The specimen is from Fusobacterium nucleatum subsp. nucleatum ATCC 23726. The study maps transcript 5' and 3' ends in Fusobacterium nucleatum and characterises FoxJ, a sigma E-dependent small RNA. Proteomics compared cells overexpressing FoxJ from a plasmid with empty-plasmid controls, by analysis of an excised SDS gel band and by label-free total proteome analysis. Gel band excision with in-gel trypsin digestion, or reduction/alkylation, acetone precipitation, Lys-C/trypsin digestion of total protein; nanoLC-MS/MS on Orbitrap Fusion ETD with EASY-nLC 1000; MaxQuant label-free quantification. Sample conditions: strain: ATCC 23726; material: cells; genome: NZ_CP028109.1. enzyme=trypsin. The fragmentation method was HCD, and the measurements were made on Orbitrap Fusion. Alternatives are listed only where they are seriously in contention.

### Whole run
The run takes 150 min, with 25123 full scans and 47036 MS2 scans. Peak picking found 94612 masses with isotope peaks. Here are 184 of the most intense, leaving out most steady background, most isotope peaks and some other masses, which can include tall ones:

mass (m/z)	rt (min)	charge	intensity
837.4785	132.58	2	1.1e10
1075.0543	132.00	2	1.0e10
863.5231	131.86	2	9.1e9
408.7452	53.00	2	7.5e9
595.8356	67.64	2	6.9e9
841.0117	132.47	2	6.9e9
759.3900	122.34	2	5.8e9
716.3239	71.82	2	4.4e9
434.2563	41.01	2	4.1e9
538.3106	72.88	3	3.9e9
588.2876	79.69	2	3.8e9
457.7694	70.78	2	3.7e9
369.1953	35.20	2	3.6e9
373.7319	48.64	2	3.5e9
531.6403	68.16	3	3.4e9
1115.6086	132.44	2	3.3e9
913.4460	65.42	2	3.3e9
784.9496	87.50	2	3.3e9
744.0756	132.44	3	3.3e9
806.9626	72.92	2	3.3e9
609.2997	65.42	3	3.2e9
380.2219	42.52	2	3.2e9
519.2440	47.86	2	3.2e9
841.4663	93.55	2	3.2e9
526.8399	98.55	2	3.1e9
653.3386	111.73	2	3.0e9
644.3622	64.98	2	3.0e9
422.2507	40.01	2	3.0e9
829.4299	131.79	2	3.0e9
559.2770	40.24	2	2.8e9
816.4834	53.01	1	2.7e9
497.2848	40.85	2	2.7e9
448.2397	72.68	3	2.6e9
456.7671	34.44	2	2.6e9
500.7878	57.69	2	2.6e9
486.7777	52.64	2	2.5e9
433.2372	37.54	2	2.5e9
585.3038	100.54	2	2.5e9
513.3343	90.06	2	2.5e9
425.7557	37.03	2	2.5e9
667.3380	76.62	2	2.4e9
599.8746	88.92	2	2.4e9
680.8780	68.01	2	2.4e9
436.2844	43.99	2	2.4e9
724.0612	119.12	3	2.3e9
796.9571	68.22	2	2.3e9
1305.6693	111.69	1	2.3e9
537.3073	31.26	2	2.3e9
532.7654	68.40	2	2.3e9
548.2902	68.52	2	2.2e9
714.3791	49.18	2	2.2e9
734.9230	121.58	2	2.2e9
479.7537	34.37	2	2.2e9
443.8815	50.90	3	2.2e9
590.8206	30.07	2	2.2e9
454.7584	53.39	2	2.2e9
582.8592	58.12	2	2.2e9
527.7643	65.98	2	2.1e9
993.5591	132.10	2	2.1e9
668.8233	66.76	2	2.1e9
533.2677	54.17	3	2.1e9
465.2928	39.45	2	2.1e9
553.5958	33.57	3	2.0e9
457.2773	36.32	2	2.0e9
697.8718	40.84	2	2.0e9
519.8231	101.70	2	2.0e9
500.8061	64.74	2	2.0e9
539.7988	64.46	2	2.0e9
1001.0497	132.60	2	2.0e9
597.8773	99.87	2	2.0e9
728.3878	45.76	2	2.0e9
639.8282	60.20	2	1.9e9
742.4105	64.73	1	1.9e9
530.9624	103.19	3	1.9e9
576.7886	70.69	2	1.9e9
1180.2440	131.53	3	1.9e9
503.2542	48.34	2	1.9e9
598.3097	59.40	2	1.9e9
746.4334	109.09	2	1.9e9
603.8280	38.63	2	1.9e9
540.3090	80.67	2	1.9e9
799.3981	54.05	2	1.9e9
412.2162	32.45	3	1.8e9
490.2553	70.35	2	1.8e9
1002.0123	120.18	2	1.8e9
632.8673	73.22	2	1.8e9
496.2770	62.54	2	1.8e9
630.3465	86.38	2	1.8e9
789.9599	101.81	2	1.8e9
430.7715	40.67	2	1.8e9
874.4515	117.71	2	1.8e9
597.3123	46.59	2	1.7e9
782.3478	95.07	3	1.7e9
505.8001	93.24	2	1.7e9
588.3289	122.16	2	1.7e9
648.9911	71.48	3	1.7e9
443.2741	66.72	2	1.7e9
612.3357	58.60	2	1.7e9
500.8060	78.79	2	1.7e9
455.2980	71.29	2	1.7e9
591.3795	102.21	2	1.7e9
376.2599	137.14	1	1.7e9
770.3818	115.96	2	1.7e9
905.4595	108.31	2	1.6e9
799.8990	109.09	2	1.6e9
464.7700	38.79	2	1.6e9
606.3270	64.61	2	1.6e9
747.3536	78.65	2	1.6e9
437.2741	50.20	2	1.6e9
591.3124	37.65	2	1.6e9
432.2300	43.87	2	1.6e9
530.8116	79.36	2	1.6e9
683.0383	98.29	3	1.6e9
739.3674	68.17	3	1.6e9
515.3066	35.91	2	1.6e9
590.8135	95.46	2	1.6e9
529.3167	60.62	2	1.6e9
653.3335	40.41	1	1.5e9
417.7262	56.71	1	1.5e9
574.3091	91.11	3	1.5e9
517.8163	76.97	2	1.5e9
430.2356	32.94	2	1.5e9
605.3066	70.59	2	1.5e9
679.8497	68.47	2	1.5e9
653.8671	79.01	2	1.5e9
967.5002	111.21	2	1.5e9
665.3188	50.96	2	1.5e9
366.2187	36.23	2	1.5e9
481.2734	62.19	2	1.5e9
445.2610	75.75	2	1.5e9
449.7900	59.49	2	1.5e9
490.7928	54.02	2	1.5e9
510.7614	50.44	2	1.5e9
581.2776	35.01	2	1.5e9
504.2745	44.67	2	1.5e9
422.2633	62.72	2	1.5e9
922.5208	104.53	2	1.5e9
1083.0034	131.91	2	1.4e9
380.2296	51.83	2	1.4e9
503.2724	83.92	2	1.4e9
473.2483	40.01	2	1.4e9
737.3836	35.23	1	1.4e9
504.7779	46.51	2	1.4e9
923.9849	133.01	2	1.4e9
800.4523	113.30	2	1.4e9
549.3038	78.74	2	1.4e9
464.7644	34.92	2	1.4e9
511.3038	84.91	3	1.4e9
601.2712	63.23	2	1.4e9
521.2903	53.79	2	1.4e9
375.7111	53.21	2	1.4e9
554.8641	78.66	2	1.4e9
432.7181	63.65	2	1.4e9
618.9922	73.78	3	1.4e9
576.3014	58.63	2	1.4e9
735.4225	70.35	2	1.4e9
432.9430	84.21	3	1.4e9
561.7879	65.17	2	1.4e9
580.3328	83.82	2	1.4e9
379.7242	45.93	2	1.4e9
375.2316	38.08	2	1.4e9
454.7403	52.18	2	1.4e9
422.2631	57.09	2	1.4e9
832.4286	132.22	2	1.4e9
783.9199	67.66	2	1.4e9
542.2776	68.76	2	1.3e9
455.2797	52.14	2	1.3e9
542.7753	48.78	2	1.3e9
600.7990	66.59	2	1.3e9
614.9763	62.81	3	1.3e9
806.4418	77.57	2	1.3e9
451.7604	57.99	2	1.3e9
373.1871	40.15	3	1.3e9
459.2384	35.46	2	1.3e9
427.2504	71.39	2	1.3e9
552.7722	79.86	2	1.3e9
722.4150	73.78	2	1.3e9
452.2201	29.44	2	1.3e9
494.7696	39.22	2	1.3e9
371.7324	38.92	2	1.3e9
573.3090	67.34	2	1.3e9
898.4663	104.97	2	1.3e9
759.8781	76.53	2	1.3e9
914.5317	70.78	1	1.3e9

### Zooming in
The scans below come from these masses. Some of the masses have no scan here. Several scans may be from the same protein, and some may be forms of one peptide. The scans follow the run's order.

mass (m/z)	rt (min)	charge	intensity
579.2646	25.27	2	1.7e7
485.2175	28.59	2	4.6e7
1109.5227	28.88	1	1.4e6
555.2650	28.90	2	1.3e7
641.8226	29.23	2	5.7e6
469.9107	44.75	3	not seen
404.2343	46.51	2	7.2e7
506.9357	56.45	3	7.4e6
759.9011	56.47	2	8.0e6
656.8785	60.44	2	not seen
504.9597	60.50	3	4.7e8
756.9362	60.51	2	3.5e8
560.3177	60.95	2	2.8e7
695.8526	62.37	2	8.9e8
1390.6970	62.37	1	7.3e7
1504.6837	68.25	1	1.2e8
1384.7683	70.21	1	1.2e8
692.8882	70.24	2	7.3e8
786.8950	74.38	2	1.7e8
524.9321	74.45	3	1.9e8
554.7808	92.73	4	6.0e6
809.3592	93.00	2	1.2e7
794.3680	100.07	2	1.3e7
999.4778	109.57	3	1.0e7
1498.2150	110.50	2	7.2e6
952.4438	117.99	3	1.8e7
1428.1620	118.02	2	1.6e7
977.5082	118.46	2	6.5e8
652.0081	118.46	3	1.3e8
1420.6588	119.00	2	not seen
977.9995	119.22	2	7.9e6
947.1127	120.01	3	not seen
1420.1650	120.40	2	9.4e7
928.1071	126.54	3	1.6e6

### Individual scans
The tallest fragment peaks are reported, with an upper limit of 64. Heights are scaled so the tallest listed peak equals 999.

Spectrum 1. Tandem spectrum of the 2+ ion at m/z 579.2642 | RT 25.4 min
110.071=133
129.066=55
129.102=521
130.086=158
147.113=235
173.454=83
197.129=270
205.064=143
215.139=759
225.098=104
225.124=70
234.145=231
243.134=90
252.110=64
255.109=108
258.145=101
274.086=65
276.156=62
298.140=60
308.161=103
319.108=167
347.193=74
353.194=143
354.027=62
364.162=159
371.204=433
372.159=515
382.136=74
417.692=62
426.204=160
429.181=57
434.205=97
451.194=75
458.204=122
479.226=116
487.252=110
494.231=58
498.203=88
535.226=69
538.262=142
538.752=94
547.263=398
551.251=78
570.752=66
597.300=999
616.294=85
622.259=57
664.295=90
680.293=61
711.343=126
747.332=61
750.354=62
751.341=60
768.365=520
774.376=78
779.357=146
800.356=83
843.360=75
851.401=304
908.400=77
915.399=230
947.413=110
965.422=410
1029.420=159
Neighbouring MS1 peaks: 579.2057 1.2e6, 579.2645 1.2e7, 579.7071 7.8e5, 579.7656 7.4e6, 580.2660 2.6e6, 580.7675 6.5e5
Interpreted peaks: 129.102 y(1)-H2O | 965.422 y(9)-CH4SO | 547.263 precursor-CH4SO++ | 147.113 y(1) | 1029.420 y(9) | 130.086 y(1)-NH3 | 779.357 y(7)-CH4SO | 487.252 y(5)-CH4SO | 947.413 b(9)-CH4SO | 258.145 y(2)-H2O | 664.295 b(6) | 616.294 y(6)-CH4SO | 551.251 y(5) | 908.400 y(8)-CH4SO | 843.360 y(7) | 347.193 y(3) | 570.752 precursor-NH3++ | 276.156 y(2) | 747.332 b(7)-CH4SO | 680.293 y(6) | 298.140 b(3)-NH3 | 494.231 y(4)
Match: KGEYEGM(ox)AEK - 90%
From: glutamate formimidoyltransferase (ftcD, D5RBK0)
Probable co-eluting peptide: EIM(ox)GNPEHSK/2 at m/z 579.27, with 234.145 y(2) | 243.134 b(2) | 371.204 y(3) | 597.300 y(5) | 711.343 y(6) | 768.365 y(7) | 915.399 y(8)

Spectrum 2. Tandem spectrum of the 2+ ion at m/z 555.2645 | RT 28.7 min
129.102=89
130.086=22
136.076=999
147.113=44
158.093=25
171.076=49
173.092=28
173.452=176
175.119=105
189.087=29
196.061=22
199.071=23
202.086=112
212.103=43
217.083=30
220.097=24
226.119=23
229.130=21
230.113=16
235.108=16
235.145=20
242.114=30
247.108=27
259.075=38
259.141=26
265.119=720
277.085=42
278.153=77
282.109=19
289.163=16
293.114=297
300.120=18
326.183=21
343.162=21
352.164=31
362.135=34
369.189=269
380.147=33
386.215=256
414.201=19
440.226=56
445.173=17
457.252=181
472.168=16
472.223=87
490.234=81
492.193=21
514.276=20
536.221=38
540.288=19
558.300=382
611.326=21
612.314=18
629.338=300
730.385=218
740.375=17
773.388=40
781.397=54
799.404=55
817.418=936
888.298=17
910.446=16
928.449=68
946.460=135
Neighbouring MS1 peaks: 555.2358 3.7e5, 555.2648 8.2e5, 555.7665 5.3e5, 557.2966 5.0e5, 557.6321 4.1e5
Interpreted peaks: 136.076 Imm-Y | 817.418 y(8) | 265.119 a(2) | 558.300 y(5) | 629.338 y(6) | 293.114 b(2) | 369.189 y(3)-NH3 | 386.215 y(3) | 730.385 y(7) | 457.252 y(4) | 946.460 y(9) | 175.119 y(1) | 928.449 y(9)-H2O | 440.226 y(4)-NH3 | 799.404 y(8)-H2O | 171.076 internal ST-H2O | 212.103 internal PN | 362.135 b(3)-H2O | 380.147 b(3) | 217.083 internal ES | 189.087 internal ST | 173.092 internal TA | 158.093 y(1)-NH3 | 199.071 internal ES-H2O | 611.326 y(6)-H2O | 540.288 y(5)-H2O | 612.314 y(6)-NH3 | 289.163 y(2)
Match: YESTATAPNR - 99%
From: glutamate formimidoyltransferase (ftcD, D5RBK0)

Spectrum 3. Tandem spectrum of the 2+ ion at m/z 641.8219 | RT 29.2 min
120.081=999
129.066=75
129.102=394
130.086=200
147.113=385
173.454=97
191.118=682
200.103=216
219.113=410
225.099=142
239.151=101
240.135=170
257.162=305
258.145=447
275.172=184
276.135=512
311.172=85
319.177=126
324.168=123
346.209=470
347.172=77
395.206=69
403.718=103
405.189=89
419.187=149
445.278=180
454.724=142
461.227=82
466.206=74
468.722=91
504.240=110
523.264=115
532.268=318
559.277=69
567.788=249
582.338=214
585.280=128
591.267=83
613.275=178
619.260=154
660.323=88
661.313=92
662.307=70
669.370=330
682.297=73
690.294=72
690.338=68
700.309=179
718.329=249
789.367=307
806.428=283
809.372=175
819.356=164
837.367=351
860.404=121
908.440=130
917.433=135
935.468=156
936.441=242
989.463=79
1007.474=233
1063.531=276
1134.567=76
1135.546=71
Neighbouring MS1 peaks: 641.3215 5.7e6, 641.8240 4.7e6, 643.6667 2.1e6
Interpreted peaks: nothing assigned
Match: no reliable match

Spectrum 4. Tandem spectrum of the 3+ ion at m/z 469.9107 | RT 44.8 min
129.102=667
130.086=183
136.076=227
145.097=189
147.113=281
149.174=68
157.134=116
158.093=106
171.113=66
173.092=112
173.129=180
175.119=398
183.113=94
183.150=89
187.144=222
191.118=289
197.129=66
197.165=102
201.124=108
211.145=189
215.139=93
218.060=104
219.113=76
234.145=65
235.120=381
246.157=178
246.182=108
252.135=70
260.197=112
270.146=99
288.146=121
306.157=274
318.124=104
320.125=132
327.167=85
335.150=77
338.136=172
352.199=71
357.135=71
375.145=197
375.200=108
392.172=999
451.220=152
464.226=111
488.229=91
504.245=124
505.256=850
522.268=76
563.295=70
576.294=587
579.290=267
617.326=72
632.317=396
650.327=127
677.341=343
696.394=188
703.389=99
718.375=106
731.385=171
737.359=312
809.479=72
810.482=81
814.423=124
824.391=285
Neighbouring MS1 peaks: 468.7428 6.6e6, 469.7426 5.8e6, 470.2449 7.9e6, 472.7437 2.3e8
Interpreted peaks: 392.172 y(3) | 505.256 y(4) | 576.294 y(5) | 175.119 y(1) | 632.317 b(7) | 235.120 internal PH | 677.341 y(6) | 306.157 b(3) | 375.145 y(3)-NH3 | 145.097 internal TA-CO | 731.385 b(8) | 814.423 b(9)-H2O | 173.092 internal TA | 158.093 y(1)-NH3 | 318.124 y(2)-NH3 | 218.060 internal GC(cam) | 703.389 a(8) | 270.146 internal PTA | 488.229 y(4)-NH3 | 327.167 internal PTAG | 335.150 y(2) | 252.135 internal PTA-H2O | 171.113 internal IG
Match: APHPTAGVTAIGC(cam)R - 99%
From: glutamate formimidoyltransferase (ftcD, D5RBK0)
Probable co-eluting peptide: LSSAGFEAR/2 at m/z 469.24, with 201.124 b(2) | 246.157 y(2) | 375.200 y(3) | 522.268 y(4) | 579.290 y(5) | 650.327 y(6) | 737.359 y(7) | 824.391 y(8)

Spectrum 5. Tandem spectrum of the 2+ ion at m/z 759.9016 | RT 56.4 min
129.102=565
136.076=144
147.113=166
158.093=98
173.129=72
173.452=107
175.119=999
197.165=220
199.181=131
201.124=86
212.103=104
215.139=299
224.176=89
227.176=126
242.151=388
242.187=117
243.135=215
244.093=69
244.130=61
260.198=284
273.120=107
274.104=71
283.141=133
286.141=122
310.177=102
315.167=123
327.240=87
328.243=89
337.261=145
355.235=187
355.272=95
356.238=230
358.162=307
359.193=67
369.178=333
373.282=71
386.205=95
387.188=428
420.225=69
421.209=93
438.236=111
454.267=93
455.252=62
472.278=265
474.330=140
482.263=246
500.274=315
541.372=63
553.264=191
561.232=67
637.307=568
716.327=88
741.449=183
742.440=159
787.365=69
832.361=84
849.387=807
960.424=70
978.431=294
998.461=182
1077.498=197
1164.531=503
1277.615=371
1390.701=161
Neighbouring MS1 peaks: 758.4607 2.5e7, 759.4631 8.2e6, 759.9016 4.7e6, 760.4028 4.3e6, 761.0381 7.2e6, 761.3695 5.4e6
Interpreted peaks: 175.119 y(1) | 849.387 y(7) | 637.307 y(5) | 1164.531 y(10) | 1277.615 y(11) | 978.431 y(8) | 1077.498 y(9) | 1390.701 y(12) | 337.261 b(3)-H2O | 136.076 Imm-Y | 242.187 b(2) | 158.093 y(1)-NH3 | 355.272 b(3) | 224.176 b(2)-H2O | 832.361 y(7)-NH3 | 960.424 y(8)-H2O | 561.232 internal PDANY | 541.372 b(5)
Match: KLLSVEPDANYNR - 99%
From: glutamate formimidoyltransferase (ftcD, D5RBK0)

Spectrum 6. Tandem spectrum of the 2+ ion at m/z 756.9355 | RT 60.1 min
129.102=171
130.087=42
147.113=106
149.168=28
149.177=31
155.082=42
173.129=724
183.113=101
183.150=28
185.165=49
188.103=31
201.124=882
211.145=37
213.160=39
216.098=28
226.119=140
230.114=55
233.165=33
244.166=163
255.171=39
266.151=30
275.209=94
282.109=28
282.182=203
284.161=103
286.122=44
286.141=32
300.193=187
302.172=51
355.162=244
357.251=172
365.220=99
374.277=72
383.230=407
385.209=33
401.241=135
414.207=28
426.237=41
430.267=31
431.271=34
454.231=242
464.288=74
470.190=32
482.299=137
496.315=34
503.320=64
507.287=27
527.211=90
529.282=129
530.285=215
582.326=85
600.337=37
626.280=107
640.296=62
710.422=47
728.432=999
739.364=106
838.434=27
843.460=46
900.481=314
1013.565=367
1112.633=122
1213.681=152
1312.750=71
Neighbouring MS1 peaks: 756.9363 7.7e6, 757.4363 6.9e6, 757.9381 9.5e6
Interpreted peaks: 728.432 y(6) | 201.124 b(2) | 173.129 a(2) | 383.230 b(4)-H2O | 1013.565 y(9) | 900.481 y(8) | 355.162 internal PQE | 454.231 internal PQEV | 282.182 b(3)-H2O | 300.193 b(3) | 357.251 y(3)-NH3 | 129.102 y(1)-H2O | 1213.681 y(11) | 226.119 internal PQ | 482.299 b(5)-H2O | 401.241 b(4) | 1112.633 y(10) | 147.113 y(1) | 183.113 b(2)-H2O | 275.209 y(2) | 582.326 internal PQEVK | 374.277 y(3) | 1312.750 y(12) | 503.320 y(4) | 185.165 internal VL-CO | 710.422 y(6)-H2O | 843.460 y(7) | 130.087 y(1)-NH3 | 213.160 internal VL | 385.209 internal VLGD | 470.190 internal DPQE | 286.141 internal LGD | 507.287 y(9)++
Match: TVVTVLGDPQEVKK - 99%
From: glutamate formimidoyltransferase (ftcD, D5RBK0)

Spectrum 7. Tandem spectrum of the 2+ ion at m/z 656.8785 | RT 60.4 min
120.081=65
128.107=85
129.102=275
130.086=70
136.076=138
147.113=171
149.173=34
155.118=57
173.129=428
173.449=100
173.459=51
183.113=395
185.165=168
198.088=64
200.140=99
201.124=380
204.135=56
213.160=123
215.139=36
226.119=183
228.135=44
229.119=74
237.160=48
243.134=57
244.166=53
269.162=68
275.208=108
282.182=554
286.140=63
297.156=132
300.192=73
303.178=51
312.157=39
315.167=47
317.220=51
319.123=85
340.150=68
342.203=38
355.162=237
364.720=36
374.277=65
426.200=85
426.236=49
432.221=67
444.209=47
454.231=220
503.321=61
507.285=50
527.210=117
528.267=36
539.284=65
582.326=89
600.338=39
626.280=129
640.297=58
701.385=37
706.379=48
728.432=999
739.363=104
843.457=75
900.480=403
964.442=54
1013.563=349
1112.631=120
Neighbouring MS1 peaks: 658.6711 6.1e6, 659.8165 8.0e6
Compared with scan 6, the neutral mass is about 200.11 Da lighter. Recurring here: scan 6's y(3), y(4), y(6), y(7), y(8), y(9), y(9)++ and y(10). Shifted by that mass: scan 6's b(4) to 201.124 (b(2) here).
Interpreted peaks: 728.432 y(6) | 282.182 b(3)-H2O | 173.129 a(2) | 900.480 y(8) | 183.113 b(2)-H2O | 201.124 b(2) | 1013.563 y(9) | 129.102 y(1)-H2O | 355.162 internal PQE | 454.231 internal PQEV | 226.119 internal PQ | 147.113 y(1) | 185.165 internal VL-CO | 213.160 internal VL | 1112.631 y(10) | 275.208 y(2) | 582.326 internal PQEVK | 843.457 y(7) | 229.119 internal EV | 300.192 b(3) | 130.086 y(1)-NH3 | 374.277 y(3) | 286.140 internal LGD | 503.321 y(4) | 507.285 y(9)++ | 364.720 y(6)++
Match: VTVLGDPQEVKK - 99%
From: glutamate formimidoyltransferase (ftcD, D5RBK0)

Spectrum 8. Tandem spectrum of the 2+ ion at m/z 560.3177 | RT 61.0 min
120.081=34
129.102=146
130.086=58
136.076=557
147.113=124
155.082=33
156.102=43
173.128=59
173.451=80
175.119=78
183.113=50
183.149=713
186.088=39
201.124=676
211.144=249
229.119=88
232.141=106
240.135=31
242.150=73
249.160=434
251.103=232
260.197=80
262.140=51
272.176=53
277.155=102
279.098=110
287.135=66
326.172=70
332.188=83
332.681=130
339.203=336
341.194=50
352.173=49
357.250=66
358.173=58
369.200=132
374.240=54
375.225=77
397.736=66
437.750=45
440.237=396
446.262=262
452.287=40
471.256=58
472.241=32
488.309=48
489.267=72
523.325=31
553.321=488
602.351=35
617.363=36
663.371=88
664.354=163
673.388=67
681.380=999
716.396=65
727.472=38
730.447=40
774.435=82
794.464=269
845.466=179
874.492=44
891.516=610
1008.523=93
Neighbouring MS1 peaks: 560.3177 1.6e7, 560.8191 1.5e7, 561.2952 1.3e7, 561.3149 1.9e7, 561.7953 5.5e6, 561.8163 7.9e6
Interpreted peaks: 681.380 y(6) | 183.149 internal IP-CO | 201.124 a(2) | 891.516 y(8) | 553.321 y(5) | 440.237 y(4) | 339.203 internal PIQ | 794.464 y(7) | 446.262 y(8)++ | 211.144 internal IP | 664.354 y(6)-NH3 | 369.200 y(3) | 332.681 y(6)-NH3++ | 232.141 y(2) | 663.371 b(6)-NH3 | 229.119 b(2) | 175.119 y(1) | 242.150 internal IQ | 326.172 b(3) | 397.736 y(7)++ | 341.194 y(6)++ | 352.173 y(3)-NH3 | 437.750 y(8)-NH3++ | 874.492 y(8)-NH3 | 452.287 internal IPIQ | 523.325 internal PIQIA
Match: DIPIQIAHGR - 99%
From: Proline iminopeptidase (pip, D5RBI7)

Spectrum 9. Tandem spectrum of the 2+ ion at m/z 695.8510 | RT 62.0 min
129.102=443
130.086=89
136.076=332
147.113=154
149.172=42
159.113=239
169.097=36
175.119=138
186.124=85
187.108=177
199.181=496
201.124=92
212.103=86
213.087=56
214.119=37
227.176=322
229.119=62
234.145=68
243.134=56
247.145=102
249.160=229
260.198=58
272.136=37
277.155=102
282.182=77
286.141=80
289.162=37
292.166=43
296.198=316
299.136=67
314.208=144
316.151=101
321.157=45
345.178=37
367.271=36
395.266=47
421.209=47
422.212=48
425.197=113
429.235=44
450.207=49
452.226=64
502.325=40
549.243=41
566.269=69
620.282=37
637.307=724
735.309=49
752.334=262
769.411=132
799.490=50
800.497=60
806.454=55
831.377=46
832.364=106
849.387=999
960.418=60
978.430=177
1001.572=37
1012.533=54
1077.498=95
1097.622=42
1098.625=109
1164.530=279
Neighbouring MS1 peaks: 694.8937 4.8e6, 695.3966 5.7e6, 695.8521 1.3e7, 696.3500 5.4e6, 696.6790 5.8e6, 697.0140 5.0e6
Against scan 5, this peptide measures about 128.10 Da lighter. Shared peaks include that scan's y(1), y(5), y(7), y(8), y(9) and y(10). Moved by the same mass: that scan's b(3) to 227.176 (b(2) here).
Interpreted peaks: 849.387 y(7) | 637.307 y(5) | 199.181 a(2) | 136.076 Imm-Y | 227.176 b(2) | 296.198 b(3)-H2O | 1164.530 y(10) | 752.334 y(6) | 159.113 internal SV-CO | 187.108 internal SV | 978.430 y(8) | 314.208 b(3) | 175.119 y(1) | 425.197 y(7)++ | 832.364 y(7)-NH3 | 316.151 internal SVE | 1077.498 y(9) | 201.124 internal LS | 566.269 y(4) | 452.226 y(3) | 229.119 internal VE | 960.418 y(8)-H2O | 213.087 internal PD | 735.309 y(6)-NH3 | 395.266 b(4)-H2O | 831.377 y(7)-H2O | 429.235 internal LSVE | 549.243 y(4)-NH3 | 289.162 y(2) | 272.136 y(2)-NH3 | 620.282 y(5)-NH3 | 169.097 internal SV-H2O
Match: LLSVEPDANYNR - 99%
From: glutamate formimidoyltransferase (ftcD, D5RBK0)

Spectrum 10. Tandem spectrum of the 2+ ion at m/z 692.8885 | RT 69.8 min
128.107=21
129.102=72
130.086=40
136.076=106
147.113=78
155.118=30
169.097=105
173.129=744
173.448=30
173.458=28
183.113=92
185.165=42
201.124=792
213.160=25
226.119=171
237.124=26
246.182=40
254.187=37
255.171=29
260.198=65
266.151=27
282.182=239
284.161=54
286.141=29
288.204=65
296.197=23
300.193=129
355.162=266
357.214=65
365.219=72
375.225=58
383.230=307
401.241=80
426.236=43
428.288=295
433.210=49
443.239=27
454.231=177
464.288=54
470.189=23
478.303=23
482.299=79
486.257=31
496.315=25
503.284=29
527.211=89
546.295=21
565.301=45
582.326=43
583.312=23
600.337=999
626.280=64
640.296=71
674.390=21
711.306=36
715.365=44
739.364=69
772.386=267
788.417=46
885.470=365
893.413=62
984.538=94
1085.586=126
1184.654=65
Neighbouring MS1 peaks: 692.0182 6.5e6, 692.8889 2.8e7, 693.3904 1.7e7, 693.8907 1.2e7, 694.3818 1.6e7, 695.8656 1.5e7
Relative to scan 6, the neutral mass is about 128.09 Da lighter. The peaks in common include that scan's b(2), b(3), b(4) and y(1). Shifted by that mass: scan 6's y(3) to 246.182 (y(2) here), y(4) to 375.225 (y(3) here), y(6) to 600.337 (y(5) here), y(7) to 715.365 (y(6) here), y(8) to 772.386 (y(7) here).
Interpreted peaks: 600.337 y(5) | 201.124 b(2) | 173.129 a(2) | 885.470 y(8) | 383.230 b(4)-H2O | 772.386 y(7) | 355.162 internal PQE | 282.182 b(3)-H2O | 454.231 internal PQEV | 226.119 internal PQ | 300.193 b(3) | 1085.586 y(10) | 984.538 y(9) | 183.113 b(2)-H2O | 401.241 b(4) | 482.299 b(5)-H2O | 147.113 y(1) | 129.102 y(1)-H2O | 1184.654 y(11) | 357.214 y(3)-H2O | 375.225 y(3) | 715.365 y(6) | 582.326 y(5)-H2O | 185.165 internal VL-CO | 130.086 y(1)-NH3 | 246.182 y(2) | 486.257 y(4)-NH3 | 286.141 internal LGD | 503.284 y(4) | 443.239 y(8)++ | 213.160 internal VL | 470.189 internal DPQE | 583.312 y(5)-NH3
Match: TVVTVLGDPQEVK - 99%
From: glutamate formimidoyltransferase (ftcD, D5RBK0)

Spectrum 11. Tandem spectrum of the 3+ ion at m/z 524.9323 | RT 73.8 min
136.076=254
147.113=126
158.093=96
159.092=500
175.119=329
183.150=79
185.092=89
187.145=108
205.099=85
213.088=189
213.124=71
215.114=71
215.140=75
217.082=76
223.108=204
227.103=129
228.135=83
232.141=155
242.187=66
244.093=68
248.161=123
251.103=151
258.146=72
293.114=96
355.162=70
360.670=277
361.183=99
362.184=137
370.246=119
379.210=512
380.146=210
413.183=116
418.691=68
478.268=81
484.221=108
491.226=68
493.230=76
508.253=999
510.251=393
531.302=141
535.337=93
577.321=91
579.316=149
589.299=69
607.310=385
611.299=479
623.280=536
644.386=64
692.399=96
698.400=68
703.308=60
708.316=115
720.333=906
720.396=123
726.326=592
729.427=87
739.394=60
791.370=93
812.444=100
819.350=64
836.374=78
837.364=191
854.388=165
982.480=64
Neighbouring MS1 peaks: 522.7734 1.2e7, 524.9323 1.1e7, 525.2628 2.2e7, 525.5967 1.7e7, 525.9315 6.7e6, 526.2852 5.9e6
Interpreted peaks: 508.253 y(4) | 720.333 y(6) | 623.280 y(5) | 159.092 Imm-W | 175.119 y(1) | 360.670 y(6)++ | 579.316 b(5)-NH3 | 370.246 b(3) | 413.183 internal PEW | 484.221 internal PEWA | 361.183 y(3) | 158.093 y(1)-NH3 | 791.370 y(7) | 355.162 internal QPE | 491.226 y(4)-NH3 | 242.187 b(2) | 703.308 y(6)-NH3
Match: LKQPEWAPDFGER - 98%
From: glutamate formimidoyltransferase (ftcD, D5RBK0)
Probable co-eluting peptide: KVSYEIQDTMFGR/3 at m/z 525.26, with 232.141 y(2) | 379.210 y(3) | 478.268 b(4) | 510.251 y(4) | 607.310 b(5) | 611.299 y(5) | 720.396 b(6) | 726.326 y(6) | 854.388 y(7)

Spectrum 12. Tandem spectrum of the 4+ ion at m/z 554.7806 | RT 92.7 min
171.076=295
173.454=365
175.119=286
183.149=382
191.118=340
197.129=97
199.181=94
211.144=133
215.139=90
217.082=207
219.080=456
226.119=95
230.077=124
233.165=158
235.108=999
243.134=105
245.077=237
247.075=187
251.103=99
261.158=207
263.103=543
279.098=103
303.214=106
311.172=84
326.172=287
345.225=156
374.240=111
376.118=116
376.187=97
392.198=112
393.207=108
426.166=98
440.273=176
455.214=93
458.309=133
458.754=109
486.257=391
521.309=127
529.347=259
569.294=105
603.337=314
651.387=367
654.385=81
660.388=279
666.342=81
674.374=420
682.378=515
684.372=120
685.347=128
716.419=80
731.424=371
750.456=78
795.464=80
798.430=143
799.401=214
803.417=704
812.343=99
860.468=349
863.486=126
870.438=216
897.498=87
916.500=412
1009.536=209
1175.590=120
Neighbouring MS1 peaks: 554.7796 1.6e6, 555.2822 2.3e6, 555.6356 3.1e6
Interpreted peaks: 235.108 a(2) | 803.417 y(6) | 263.103 b(2) | 674.374 y(5) | 916.500 y(7) | 603.337 y(4) | 326.172 internal PID | 175.119 y(1) | 440.273 y(3) | 685.347 y(11)-NH3++ | 458.754 y(7)++ | 393.207 y(6)-H2O++ | 303.214 y(2) | 376.187 b(3) | 455.214 internal PIDE
Match: DFIPIDEQDNLLEAYHKR - 99%
From: Proline iminopeptidase (pip, D5RBI7)

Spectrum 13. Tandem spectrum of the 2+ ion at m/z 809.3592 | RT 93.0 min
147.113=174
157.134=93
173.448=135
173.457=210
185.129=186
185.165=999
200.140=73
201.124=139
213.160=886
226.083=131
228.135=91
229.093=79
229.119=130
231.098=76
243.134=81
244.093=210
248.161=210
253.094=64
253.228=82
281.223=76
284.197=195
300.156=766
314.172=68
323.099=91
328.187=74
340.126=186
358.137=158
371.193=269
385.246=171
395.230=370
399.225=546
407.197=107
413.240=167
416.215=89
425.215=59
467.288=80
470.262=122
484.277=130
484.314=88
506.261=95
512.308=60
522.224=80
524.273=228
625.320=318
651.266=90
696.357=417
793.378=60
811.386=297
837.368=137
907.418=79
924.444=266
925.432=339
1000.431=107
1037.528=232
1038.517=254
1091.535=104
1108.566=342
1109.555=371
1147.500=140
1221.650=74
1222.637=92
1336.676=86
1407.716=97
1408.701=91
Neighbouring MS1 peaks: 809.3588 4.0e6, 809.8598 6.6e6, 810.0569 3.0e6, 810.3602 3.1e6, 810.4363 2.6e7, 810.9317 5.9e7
Interpreted peaks: 244.093 b(2) | 340.126 b(3)-H2O | 147.113 y(1) | 358.137 b(3) | 1147.500 y(9) | 837.368 y(7) | 226.083 b(2)-H2O | 1000.431 y(8) | 407.197 y(3) | 651.266 y(5) | 522.224 y(4)
Match: ENNIFYSVEDMEK - 90%
From: Proline iminopeptidase (pip, D5RBI7)

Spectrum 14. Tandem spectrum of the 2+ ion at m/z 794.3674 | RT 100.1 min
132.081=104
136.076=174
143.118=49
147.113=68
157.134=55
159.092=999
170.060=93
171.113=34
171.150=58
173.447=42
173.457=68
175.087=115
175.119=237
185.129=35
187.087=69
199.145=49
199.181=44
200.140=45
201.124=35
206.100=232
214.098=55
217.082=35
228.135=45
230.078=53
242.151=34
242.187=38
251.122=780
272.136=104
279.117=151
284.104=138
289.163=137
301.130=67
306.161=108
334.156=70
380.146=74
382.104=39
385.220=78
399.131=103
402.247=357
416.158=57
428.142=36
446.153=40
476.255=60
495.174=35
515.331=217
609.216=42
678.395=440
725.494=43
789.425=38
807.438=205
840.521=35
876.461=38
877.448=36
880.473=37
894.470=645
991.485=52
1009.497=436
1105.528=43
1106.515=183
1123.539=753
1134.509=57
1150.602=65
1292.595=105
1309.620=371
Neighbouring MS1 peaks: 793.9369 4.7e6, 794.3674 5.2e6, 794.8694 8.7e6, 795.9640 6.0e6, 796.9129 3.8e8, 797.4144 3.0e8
Interpreted peaks: 159.092 Imm-W | 251.122 a(2) | 1123.539 y(9) | 894.470 y(7) | 678.395 y(5) | 1009.497 y(8) | 1309.620 y(10) | 402.247 y(3) | 175.119 y(1) | 515.331 y(4) | 807.438 y(6) | 1106.515 y(9)-NH3 | 136.076 Imm-Y | 279.117 b(2) | 289.163 y(2) | 306.161 internal FW-CO | 1292.595 y(10)-NH3 | 272.136 y(2)-NH3 | 385.220 y(3)-NH3 | 380.146 internal SEY | 334.156 internal FW | 301.130 internal WN | 416.158 internal WND | 230.078 internal ND | 991.485 y(8)-H2O | 200.140 internal LN-CO | 228.135 internal LN | 1105.528 y(9)-H2O | 446.153 internal NDSE | 789.425 y(6)-H2O | 876.461 y(7)-H2O | 877.448 y(7)-NH3 | 495.174 internal DSEY | 217.082 internal SE
Match: MFWNDSEYILNR - 99%
From: Proline iminopeptidase (pip, D5RBI7)

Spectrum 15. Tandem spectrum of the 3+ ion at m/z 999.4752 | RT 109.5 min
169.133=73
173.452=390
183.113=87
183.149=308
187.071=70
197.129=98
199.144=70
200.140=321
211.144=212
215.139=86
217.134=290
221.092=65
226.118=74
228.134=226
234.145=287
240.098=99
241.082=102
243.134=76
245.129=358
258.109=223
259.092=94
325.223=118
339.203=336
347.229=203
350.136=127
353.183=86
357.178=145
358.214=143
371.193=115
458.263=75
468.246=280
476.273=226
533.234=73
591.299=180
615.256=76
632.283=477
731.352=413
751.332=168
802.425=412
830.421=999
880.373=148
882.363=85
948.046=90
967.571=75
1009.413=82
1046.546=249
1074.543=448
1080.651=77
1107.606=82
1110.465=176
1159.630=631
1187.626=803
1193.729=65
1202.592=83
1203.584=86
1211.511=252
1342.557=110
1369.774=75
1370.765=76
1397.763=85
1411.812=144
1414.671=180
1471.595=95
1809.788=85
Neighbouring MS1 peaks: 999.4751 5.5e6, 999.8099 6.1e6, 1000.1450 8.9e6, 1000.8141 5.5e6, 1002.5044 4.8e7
Interpreted peaks: 830.421 b(8) | 1187.626 b(11) | 1159.630 a(11) | 632.283 b(6) | 1074.543 b(10) | 731.352 b(7) | 802.425 a(8) | 245.129 internal PF | 339.203 internal PIQ | 183.149 internal LP-CO | 217.134 internal PF-CO | 234.145 y(2) | 468.246 internal PIQE | 1211.511 y(10) | 1046.546 a(10) | 476.273 y(4) | 258.109 internal QE | 211.144 internal LP | 347.229 y(3) | 591.299 y(5) | 1110.465 y(9) | 751.332 y(6) | 880.373 y(7) | 357.178 b(7)-H2O++ | 358.214 internal PFL | 371.193 internal IQE | 1342.557 y(11) | 241.082 internal EE-H2O | 240.098 internal QE-H2O | 197.129 internal VP | 1471.595 y(12) | 259.092 internal EE | 353.183 internal IQE-H2O | 215.139 internal EI-CO | 1809.788 y(15) | 1397.763 b(13) | 1009.413 y(8) | 243.134 internal EI | 615.256 b(6)-NH3 | 458.263 y(4)-H2O | 1369.774 a(13) | 169.133 internal VP-CO | 199.144 internal VV
Match: RMGATDVVPFLPIQEMTTEEC(cam)N(deam)EISK - 99%
From: glutamate formimidoyltransferase (ftcD, D5RBK0)

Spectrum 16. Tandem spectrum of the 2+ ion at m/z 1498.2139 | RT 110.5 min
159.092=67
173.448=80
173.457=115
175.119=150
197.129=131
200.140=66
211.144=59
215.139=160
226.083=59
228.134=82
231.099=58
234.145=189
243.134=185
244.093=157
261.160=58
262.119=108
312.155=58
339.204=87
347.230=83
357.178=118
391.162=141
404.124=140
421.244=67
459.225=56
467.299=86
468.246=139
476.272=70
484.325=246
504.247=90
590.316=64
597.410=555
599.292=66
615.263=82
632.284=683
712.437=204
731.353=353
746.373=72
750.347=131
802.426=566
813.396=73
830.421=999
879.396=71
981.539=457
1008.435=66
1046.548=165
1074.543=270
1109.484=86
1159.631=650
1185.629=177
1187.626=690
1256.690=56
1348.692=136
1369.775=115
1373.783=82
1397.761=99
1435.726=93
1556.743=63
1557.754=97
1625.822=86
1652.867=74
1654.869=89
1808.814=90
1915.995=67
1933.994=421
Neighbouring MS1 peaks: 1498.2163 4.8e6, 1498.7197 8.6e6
Against scan 15, the neutral mass is about 0.99 Da lighter. Recurring here: scan 15's b(7), b(8), b(10), b(11), b(13), y(2), y(3) and y(4). Shifted by that mass: scan 15's y(5) to 590.316, y(6) to 750.347, y(7) to 879.396, y(8) to 1008.435, y(9) to 1109.484.
Interpreted peaks: 830.421 b(8) | 1187.626 b(11) | 632.284 b(6) | 1159.631 a(11) | 802.426 a(8) | 731.353 b(7) | 1074.543 b(10) | 234.145 y(2) | 1046.548 a(10) | 404.124 internal EC(cam)N | 468.246 internal PIQE | 750.347 y(6) | 357.178 internal NEI | 1369.775 a(13) | 1397.761 b(13) | 1808.814 y(15) | 1654.869 b(15) | 339.204 internal PIQ | 1109.484 y(9) | 347.230 y(3) | 615.263 b(6)-NH3 | 813.396 b(8)-NH3 | 879.396 y(7) | 476.272 y(4) | 1008.435 y(8) | 590.316 y(5)
Match: RMGATDVVPFLPIQEMTTEEC(cam)NEISK - 99%
From: glutamate formimidoyltransferase (ftcD, D5RBK0)

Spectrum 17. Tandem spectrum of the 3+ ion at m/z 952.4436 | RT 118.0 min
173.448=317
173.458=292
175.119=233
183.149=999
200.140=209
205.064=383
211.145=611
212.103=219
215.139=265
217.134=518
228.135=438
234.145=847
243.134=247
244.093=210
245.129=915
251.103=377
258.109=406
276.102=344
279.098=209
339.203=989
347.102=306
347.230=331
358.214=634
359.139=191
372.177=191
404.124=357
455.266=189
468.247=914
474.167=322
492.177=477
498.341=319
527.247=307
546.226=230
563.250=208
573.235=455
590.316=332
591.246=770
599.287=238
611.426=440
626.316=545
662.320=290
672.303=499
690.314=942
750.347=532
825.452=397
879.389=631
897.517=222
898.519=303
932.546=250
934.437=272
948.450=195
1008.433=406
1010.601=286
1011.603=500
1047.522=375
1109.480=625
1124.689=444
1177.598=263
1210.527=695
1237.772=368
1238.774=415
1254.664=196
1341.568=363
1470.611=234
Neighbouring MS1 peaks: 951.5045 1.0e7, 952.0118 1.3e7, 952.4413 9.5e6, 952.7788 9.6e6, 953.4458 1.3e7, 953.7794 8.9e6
Relative to scan 16, this peptide measures about 140.10 Da lighter. Shared peaks include scan 16's y(2), y(3), y(5), y(6), y(7), y(8) and y(9). Shifted by that mass: scan 16's b(6) to 492.177 (b(5) here), b(7) to 591.246 (b(6) here), b(8) to 690.314 (b(7) here), b(10) to 934.437 (b(9) here), b(11) to 1047.522 (b(10) here).
Interpreted peaks: 339.203 internal PIQ | 690.314 b(7) | 468.247 internal PIQE | 234.145 y(2) | 591.246 b(6) | 1210.527 y(10) | 358.214 internal PFL | 879.389 y(7) | 1109.480 y(9) | 626.316 b(7)-CH4SO | 750.347 y(6) | 672.303 b(7)-H2O | 492.177 b(5) | 573.235 b(6)-H2O | 1008.433 y(8) | 205.064 b(2) | 1047.522 b(10) | 1341.568 y(11) | 404.124 internal EC(cam)N | 276.102 b(3) | 590.316 y(5) | 347.230 y(3) | 474.167 b(5)-H2O | 527.247 b(6)-CH4SO | 662.320 a(7) | 934.437 b(9) | 599.287 internal PIQEM | 1470.611 y(12) | 212.103 b(3)-CH4SO | 563.250 a(6) | 359.139 b(4)-H2O | 455.266 internal PFLP
Match: M(ox)GATDVVPFLPIQEMTTEEC(cam)NEISK - 99%
From: glutamate formimidoyltransferase (ftcD, D5RBK0)
Probable co-eluting peptide: DYDGDVLIINGDIPLIR/2 at m/z 951.00, with 175.119 y(1) | 279.098 b(2) | 498.341 y(4) | 611.426 y(5) | 897.517 y(8) | 1010.601 y(9)

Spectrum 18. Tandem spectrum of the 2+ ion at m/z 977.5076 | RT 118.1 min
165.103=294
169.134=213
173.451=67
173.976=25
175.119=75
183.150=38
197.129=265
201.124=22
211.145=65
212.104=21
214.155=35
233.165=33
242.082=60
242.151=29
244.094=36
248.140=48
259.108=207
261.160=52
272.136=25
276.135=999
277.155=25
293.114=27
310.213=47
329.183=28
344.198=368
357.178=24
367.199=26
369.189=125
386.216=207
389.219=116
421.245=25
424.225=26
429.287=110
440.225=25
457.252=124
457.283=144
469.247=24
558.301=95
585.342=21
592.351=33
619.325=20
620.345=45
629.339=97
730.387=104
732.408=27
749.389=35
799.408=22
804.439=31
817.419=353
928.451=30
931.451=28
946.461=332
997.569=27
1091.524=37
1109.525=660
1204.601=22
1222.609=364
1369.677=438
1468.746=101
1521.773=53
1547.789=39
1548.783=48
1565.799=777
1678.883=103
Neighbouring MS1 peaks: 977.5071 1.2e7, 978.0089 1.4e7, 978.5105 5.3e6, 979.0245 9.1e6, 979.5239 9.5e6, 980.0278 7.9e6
Compared with scan 2, the neutral mass is about 844.49 Da heavier. The peaks in common include scan 2's y(1), y(3), y(4), y(5), y(6), y(7), y(8) and y(9).
Interpreted peaks: 276.135 b(2) | 1565.799 y(14) | 1109.525 y(10) | 1369.677 y(12) | 344.198 internal PVF | 1222.609 y(11) | 817.419 y(8) | 946.461 y(9) | 197.129 internal PV | 169.134 internal PV-CO | 259.108 b(2)-NH3 | 386.216 y(3) | 457.283 internal LPVF | 369.189 y(3)-NH3 | 457.252 y(4) | 389.219 b(3) | 730.387 y(7) | 1678.883 y(15) | 1468.746 y(13) | 629.339 y(6) | 558.301 y(5) | 175.119 y(1) | 211.145 internal LP | 261.160 internal FL | 248.140 a(2) | 1548.783 y(14)-NH3 | 310.213 internal LPV | 620.345 internal PVFLY | 1547.789 y(14)-H2O | 183.150 internal LP-CO | 1091.524 y(10)-H2O | 214.155 internal QL-CO | 749.389 internal PVFLYE | 233.165 internal FL-CO | 928.451 y(9)-H2O | 242.151 internal QL | 293.114 internal YE | 732.408 b(6) | 424.225 internal FLY | 440.225 y(4)-NH3 | 277.155 internal LY | 272.136 y(2)-NH3 | 469.247 b(4)-NH3 | 799.408 y(8)-H2O | 1204.601 y(11)-H2O | 212.104 internal PN | 585.342 b(5)
Match: FQLPVFLYESTATAPNR - 99%
From: glutamate formimidoyltransferase (ftcD, D5RBK0)

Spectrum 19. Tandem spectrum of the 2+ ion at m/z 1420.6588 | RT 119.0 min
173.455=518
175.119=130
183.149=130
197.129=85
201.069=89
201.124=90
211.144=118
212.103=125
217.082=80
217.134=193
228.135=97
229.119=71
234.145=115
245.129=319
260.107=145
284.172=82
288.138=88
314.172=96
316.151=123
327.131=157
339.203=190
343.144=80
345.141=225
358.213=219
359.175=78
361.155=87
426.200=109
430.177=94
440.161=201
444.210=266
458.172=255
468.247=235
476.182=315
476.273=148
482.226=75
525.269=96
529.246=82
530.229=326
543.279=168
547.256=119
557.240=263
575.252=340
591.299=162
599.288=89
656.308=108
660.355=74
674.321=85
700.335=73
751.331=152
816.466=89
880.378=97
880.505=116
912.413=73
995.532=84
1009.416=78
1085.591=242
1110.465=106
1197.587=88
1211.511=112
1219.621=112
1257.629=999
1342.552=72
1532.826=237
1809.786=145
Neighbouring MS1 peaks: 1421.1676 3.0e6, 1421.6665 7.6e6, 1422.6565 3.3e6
Compared with scan 15, this peptide measures about 156.10 Da lighter. Shared peaks include that scan's y(5), y(6), y(7), y(8), y(9), y(10), y(11) and y(15). Shifted by that mass: scan 15's b(6) to 476.182 (b(5) here), b(7) to 575.252 (b(6) here), b(8) to 674.321 (b(7) here).
Interpreted peaks: 575.252 b(6) | 476.182 b(5) | 557.240 b(6)-H2O | 458.172 b(5)-H2O | 468.247 internal PIQE | 345.141 internal GATD | 358.213 internal PFL | 339.203 internal PIQ | 591.299 y(5) | 751.331 y(6) | 476.273 y(4) | 1809.786 y(15) | 260.107 b(3) | 316.151 internal TDV | 547.256 a(6) | 234.145 y(2) | 1211.511 y(10) | 656.308 b(7)-H2O | 1110.465 y(9) | 880.378 y(7) | 314.172 internal DVV | 599.288 internal PIQEM | 361.155 b(4) | 674.321 b(7) | 343.144 b(4)-H2O | 1009.416 y(8) | 700.335 internal PIQEMT | 1342.552 y(11)
Match: MGATDVVPFLPIQEMTTEEC(cam)N(deam)EISK - 99%
From: glutamate formimidoyltransferase (ftcD, D5RBK0)

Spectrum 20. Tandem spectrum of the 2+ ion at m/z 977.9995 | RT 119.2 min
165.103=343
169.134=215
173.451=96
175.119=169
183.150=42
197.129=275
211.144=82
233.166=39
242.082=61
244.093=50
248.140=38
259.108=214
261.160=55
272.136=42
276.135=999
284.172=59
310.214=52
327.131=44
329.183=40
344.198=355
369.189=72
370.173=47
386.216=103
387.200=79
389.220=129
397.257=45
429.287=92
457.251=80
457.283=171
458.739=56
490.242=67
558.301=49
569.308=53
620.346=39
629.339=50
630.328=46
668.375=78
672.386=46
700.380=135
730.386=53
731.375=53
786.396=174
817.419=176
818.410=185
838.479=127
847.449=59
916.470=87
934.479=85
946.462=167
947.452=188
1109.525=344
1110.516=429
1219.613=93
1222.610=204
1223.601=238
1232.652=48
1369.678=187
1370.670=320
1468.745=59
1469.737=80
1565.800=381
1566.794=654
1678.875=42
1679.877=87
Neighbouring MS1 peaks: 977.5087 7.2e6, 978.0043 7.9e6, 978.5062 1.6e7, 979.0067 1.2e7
Interpreted peaks: nothing assigned
Match: no reliable match

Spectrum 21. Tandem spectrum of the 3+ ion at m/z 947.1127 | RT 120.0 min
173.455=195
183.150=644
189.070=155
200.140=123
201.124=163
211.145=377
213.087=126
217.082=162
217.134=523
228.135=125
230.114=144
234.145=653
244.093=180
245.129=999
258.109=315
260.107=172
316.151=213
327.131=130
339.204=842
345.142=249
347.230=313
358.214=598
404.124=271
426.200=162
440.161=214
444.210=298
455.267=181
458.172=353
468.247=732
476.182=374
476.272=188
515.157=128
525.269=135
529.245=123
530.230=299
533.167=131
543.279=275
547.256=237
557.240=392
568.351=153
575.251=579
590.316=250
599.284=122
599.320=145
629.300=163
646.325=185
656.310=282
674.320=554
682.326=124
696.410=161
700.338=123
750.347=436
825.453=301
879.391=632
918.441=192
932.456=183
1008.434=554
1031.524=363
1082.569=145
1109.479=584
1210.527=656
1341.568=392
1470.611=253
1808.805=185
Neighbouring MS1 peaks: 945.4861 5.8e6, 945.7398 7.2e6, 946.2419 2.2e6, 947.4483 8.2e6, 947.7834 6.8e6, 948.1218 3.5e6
Compared with scan 19, the neutral mass is about 0.99 Da lighter. Shared peaks include scan 19's b(3), b(5), b(6), b(7), y(2) and y(4). Shifted by that mass: scan 19's y(5) to 590.316, y(6) to 750.347, y(7) to 879.391, y(8) to 1008.434, y(9) to 1109.479.
Interpreted peaks: 245.129 internal PF | 339.204 internal PIQ | 468.247 internal PIQE | 1210.527 y(10) | 234.145 y(2) | 183.150 internal LP-CO | 879.391 y(7) | 358.214 internal PFL | 1109.479 y(9) | 575.251 b(6) | 674.320 b(7) | 1008.434 y(8) | 217.134 internal PF-CO | 750.347 y(6) | 1341.568 y(11) | 557.240 b(6)-H2O | 211.145 internal LP | 476.182 b(5) | 1031.524 b(10) | 458.172 b(5)-H2O | 258.109 internal QE | 347.230 y(3) | 444.210 internal NEIS | 656.310 b(7)-H2O | 404.124 internal EC(cam)N | 1470.611 y(12) | 590.316 y(5) | 345.142 internal GATD | 547.256 a(6) | 316.151 internal TDV | 918.441 b(9) | 476.272 y(4) | 1808.805 y(15) | 646.325 a(7) | 455.267 internal PFLP | 244.093 internal NE | 260.107 b(3) | 201.124 internal IS | 217.082 internal TD | 696.410 internal PFLPIQ | 189.070 b(2) | 568.351 internal PFLPI | 230.114 internal GAT | 533.167 internal EEC(cam)N | 700.338 internal PIQEMT | 599.284 internal PIQEM
Match: MGATDVVPFLPIQEMTTEEC(cam)NEISK - 99%
From: glutamate formimidoyltransferase (ftcD, D5RBK0)

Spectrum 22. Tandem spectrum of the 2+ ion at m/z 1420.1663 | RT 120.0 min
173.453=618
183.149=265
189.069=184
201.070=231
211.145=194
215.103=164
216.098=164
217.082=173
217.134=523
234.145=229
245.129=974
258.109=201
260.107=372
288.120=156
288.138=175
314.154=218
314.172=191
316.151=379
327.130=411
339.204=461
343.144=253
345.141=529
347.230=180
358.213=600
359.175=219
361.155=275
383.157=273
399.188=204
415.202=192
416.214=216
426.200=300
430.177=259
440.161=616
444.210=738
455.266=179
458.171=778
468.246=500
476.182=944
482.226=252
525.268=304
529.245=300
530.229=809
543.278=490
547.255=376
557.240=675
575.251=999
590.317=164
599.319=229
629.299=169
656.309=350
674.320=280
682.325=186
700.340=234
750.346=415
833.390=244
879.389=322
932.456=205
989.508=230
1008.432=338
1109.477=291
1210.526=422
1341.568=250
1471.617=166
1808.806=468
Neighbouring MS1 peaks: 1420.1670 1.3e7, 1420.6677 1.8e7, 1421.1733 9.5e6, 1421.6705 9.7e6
The same neutral mass as scan 21, at another charge and at about the same time. Recurring here: scan 21's y(5), y(6), y(7), y(8), y(9), y(10), y(11) and y(15).
Interpreted peaks: 575.251 b(6) | 476.182 b(5) | 458.171 b(5)-H2O | 444.210 internal NEIS | 557.240 b(6)-H2O | 358.213 internal PFL | 345.141 internal GATD | 468.246 internal PIQE | 1808.806 y(15) | 339.204 internal PIQ | 1210.526 y(10) | 750.346 y(6) | 316.151 internal TDV | 547.255 a(6) | 260.107 b(3) | 656.309 b(7)-H2O | 1008.432 y(8) | 879.389 y(7) | 1109.477 y(9) | 674.320 b(7) | 361.155 b(4) | 343.144 b(4)-H2O | 1341.568 y(11) | 234.145 y(2) | 314.172 internal DVV | 189.069 b(2) | 347.230 y(3) | 455.266 internal PFLP | 590.317 y(5) | 288.120 internal ATD
Match: MGATDVVPFLPIQEMTTEEC(cam)NEISK - 99%
From: glutamate formimidoyltransferase (ftcD, D5RBK0)

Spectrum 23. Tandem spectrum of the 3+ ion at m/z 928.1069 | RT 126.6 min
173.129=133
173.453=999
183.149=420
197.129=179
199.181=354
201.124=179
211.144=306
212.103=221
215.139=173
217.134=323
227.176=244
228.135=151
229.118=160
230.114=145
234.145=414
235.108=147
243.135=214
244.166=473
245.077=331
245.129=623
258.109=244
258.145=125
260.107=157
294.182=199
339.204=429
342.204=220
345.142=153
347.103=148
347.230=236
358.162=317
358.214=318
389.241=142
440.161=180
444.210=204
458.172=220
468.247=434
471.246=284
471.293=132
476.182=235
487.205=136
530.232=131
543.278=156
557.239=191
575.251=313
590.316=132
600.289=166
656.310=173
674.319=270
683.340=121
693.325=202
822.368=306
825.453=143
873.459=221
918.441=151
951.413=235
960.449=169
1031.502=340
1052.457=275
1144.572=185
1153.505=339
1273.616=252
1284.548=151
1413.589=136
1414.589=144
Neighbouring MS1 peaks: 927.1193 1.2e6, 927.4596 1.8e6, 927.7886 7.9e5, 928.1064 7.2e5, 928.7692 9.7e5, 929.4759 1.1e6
Against scan 21, the neutral mass is about 57.02 Da lighter. The peaks in common include scan 21's b(3), b(5), b(6), b(7), b(9), y(2), y(3) and y(5). Moved by the same mass: scan 21's y(6) to 693.325, y(7) to 822.368, y(8) to 951.413, y(9) to 1052.457, y(10) to 1153.505.
Interpreted peaks: 468.247 internal PIQE | 339.204 internal PIQ | 234.145 y(2) | 1153.505 y(10) | 358.214 internal PFL | 575.251 b(6) | 822.368 y(7) | 1052.457 y(9) | 674.319 b(7) | 347.230 y(3) | 951.413 y(8) | 476.182 b(5) | 212.103 internal GAT-H2O | 458.172 b(5)-H2O | 444.210 internal NEIS | 693.325 y(6) | 557.239 b(6)-H2O | 656.310 b(7)-H2O | 260.107 b(3) | 345.142 internal GATD | 1284.548 y(11) | 918.441 b(9) | 347.103 internal ECN | 230.114 internal GAT | 1414.589 y(12) M+1 | 1413.589 y(12) | 590.316 y(5)
Match: MGATDVVPFLPIQEMTTEECNEISK - 99%
From: glutamate formimidoyltransferase (ftcD, D5RBK0)

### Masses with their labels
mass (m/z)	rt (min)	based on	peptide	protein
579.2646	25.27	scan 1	KGEYEGM(ox)AEK	ftcD
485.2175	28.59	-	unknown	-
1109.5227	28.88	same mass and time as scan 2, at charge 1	YESTATAPNR	ftcD
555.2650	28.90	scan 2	YESTATAPNR	ftcD
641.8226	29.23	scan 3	unknown	-
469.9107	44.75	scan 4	APHPTAGVTAIGC(cam)R	ftcD
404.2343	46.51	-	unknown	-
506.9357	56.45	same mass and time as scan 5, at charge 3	KLLSVEPDANYNR	ftcD
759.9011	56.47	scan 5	KLLSVEPDANYNR	ftcD
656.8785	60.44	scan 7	VTVLGDPQEVKK	ftcD
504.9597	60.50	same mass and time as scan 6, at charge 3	TVVTVLGDPQEVKK	ftcD
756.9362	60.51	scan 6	TVVTVLGDPQEVKK	ftcD
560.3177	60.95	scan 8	DIPIQIAHGR	pip
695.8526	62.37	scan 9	LLSVEPDANYNR	ftcD
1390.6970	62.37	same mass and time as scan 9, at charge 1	LLSVEPDANYNR	ftcD
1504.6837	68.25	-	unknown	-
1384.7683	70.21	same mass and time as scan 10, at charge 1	TVVTVLGDPQEVK	ftcD
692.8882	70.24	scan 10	TVVTVLGDPQEVK	ftcD
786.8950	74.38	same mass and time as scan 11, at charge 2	LKQPEWAPDFGER	ftcD
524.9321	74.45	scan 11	LKQPEWAPDFGER	ftcD
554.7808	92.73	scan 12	DFIPIDEQDNLLEAYHKR	pip
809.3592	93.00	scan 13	ENNIFYSVEDMEK	pip
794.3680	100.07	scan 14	MFWNDSEYILNR	pip
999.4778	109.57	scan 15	RMGATDVVPFLPIQEMTTEEC(cam)N(deam)EISK	ftcD
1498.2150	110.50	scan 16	RMGATDVVPFLPIQEMTTEEC(cam)NEISK	ftcD
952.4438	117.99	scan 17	M(ox)GATDVVPFLPIQEMTTEEC(cam)NEISK	ftcD
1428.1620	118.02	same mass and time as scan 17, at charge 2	M(ox)GATDVVPFLPIQEMTTEEC(cam)NEISK	ftcD
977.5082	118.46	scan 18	FQLPVFLYESTATAPNR	ftcD
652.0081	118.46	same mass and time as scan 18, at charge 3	FQLPVFLYESTATAPNR	ftcD
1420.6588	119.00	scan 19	MGATDVVPFLPIQEMTTEEC(cam)N(deam)EISK	ftcD
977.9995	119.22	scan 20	unknown	-
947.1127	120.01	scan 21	MGATDVVPFLPIQEMTTEEC(cam)NEISK	ftcD
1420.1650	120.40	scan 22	MGATDVVPFLPIQEMTTEEC(cam)NEISK	ftcD
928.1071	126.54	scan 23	MGATDVVPFLPIQEMTTEECNEISK	ftcD

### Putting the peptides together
- Scans 1, 2, 4, 5, 6, 7, 9, 10, 11, 15, 16, 17, 18, 19, 21, 22 and 23: 12 peptides of glutamate formimidoyltransferase (ftcD, D5RBK0). These scans cover residues 34-60, 84-109, 119-135 and 143-179 of its 321 residues.
- Scans 8, 12, 13 and 14: 4 peptides of Proline iminopeptidase (pip, D5RBI7). These scans cover residues 62-74, 144-161, 216-227 and 233-242 of its 297 residues.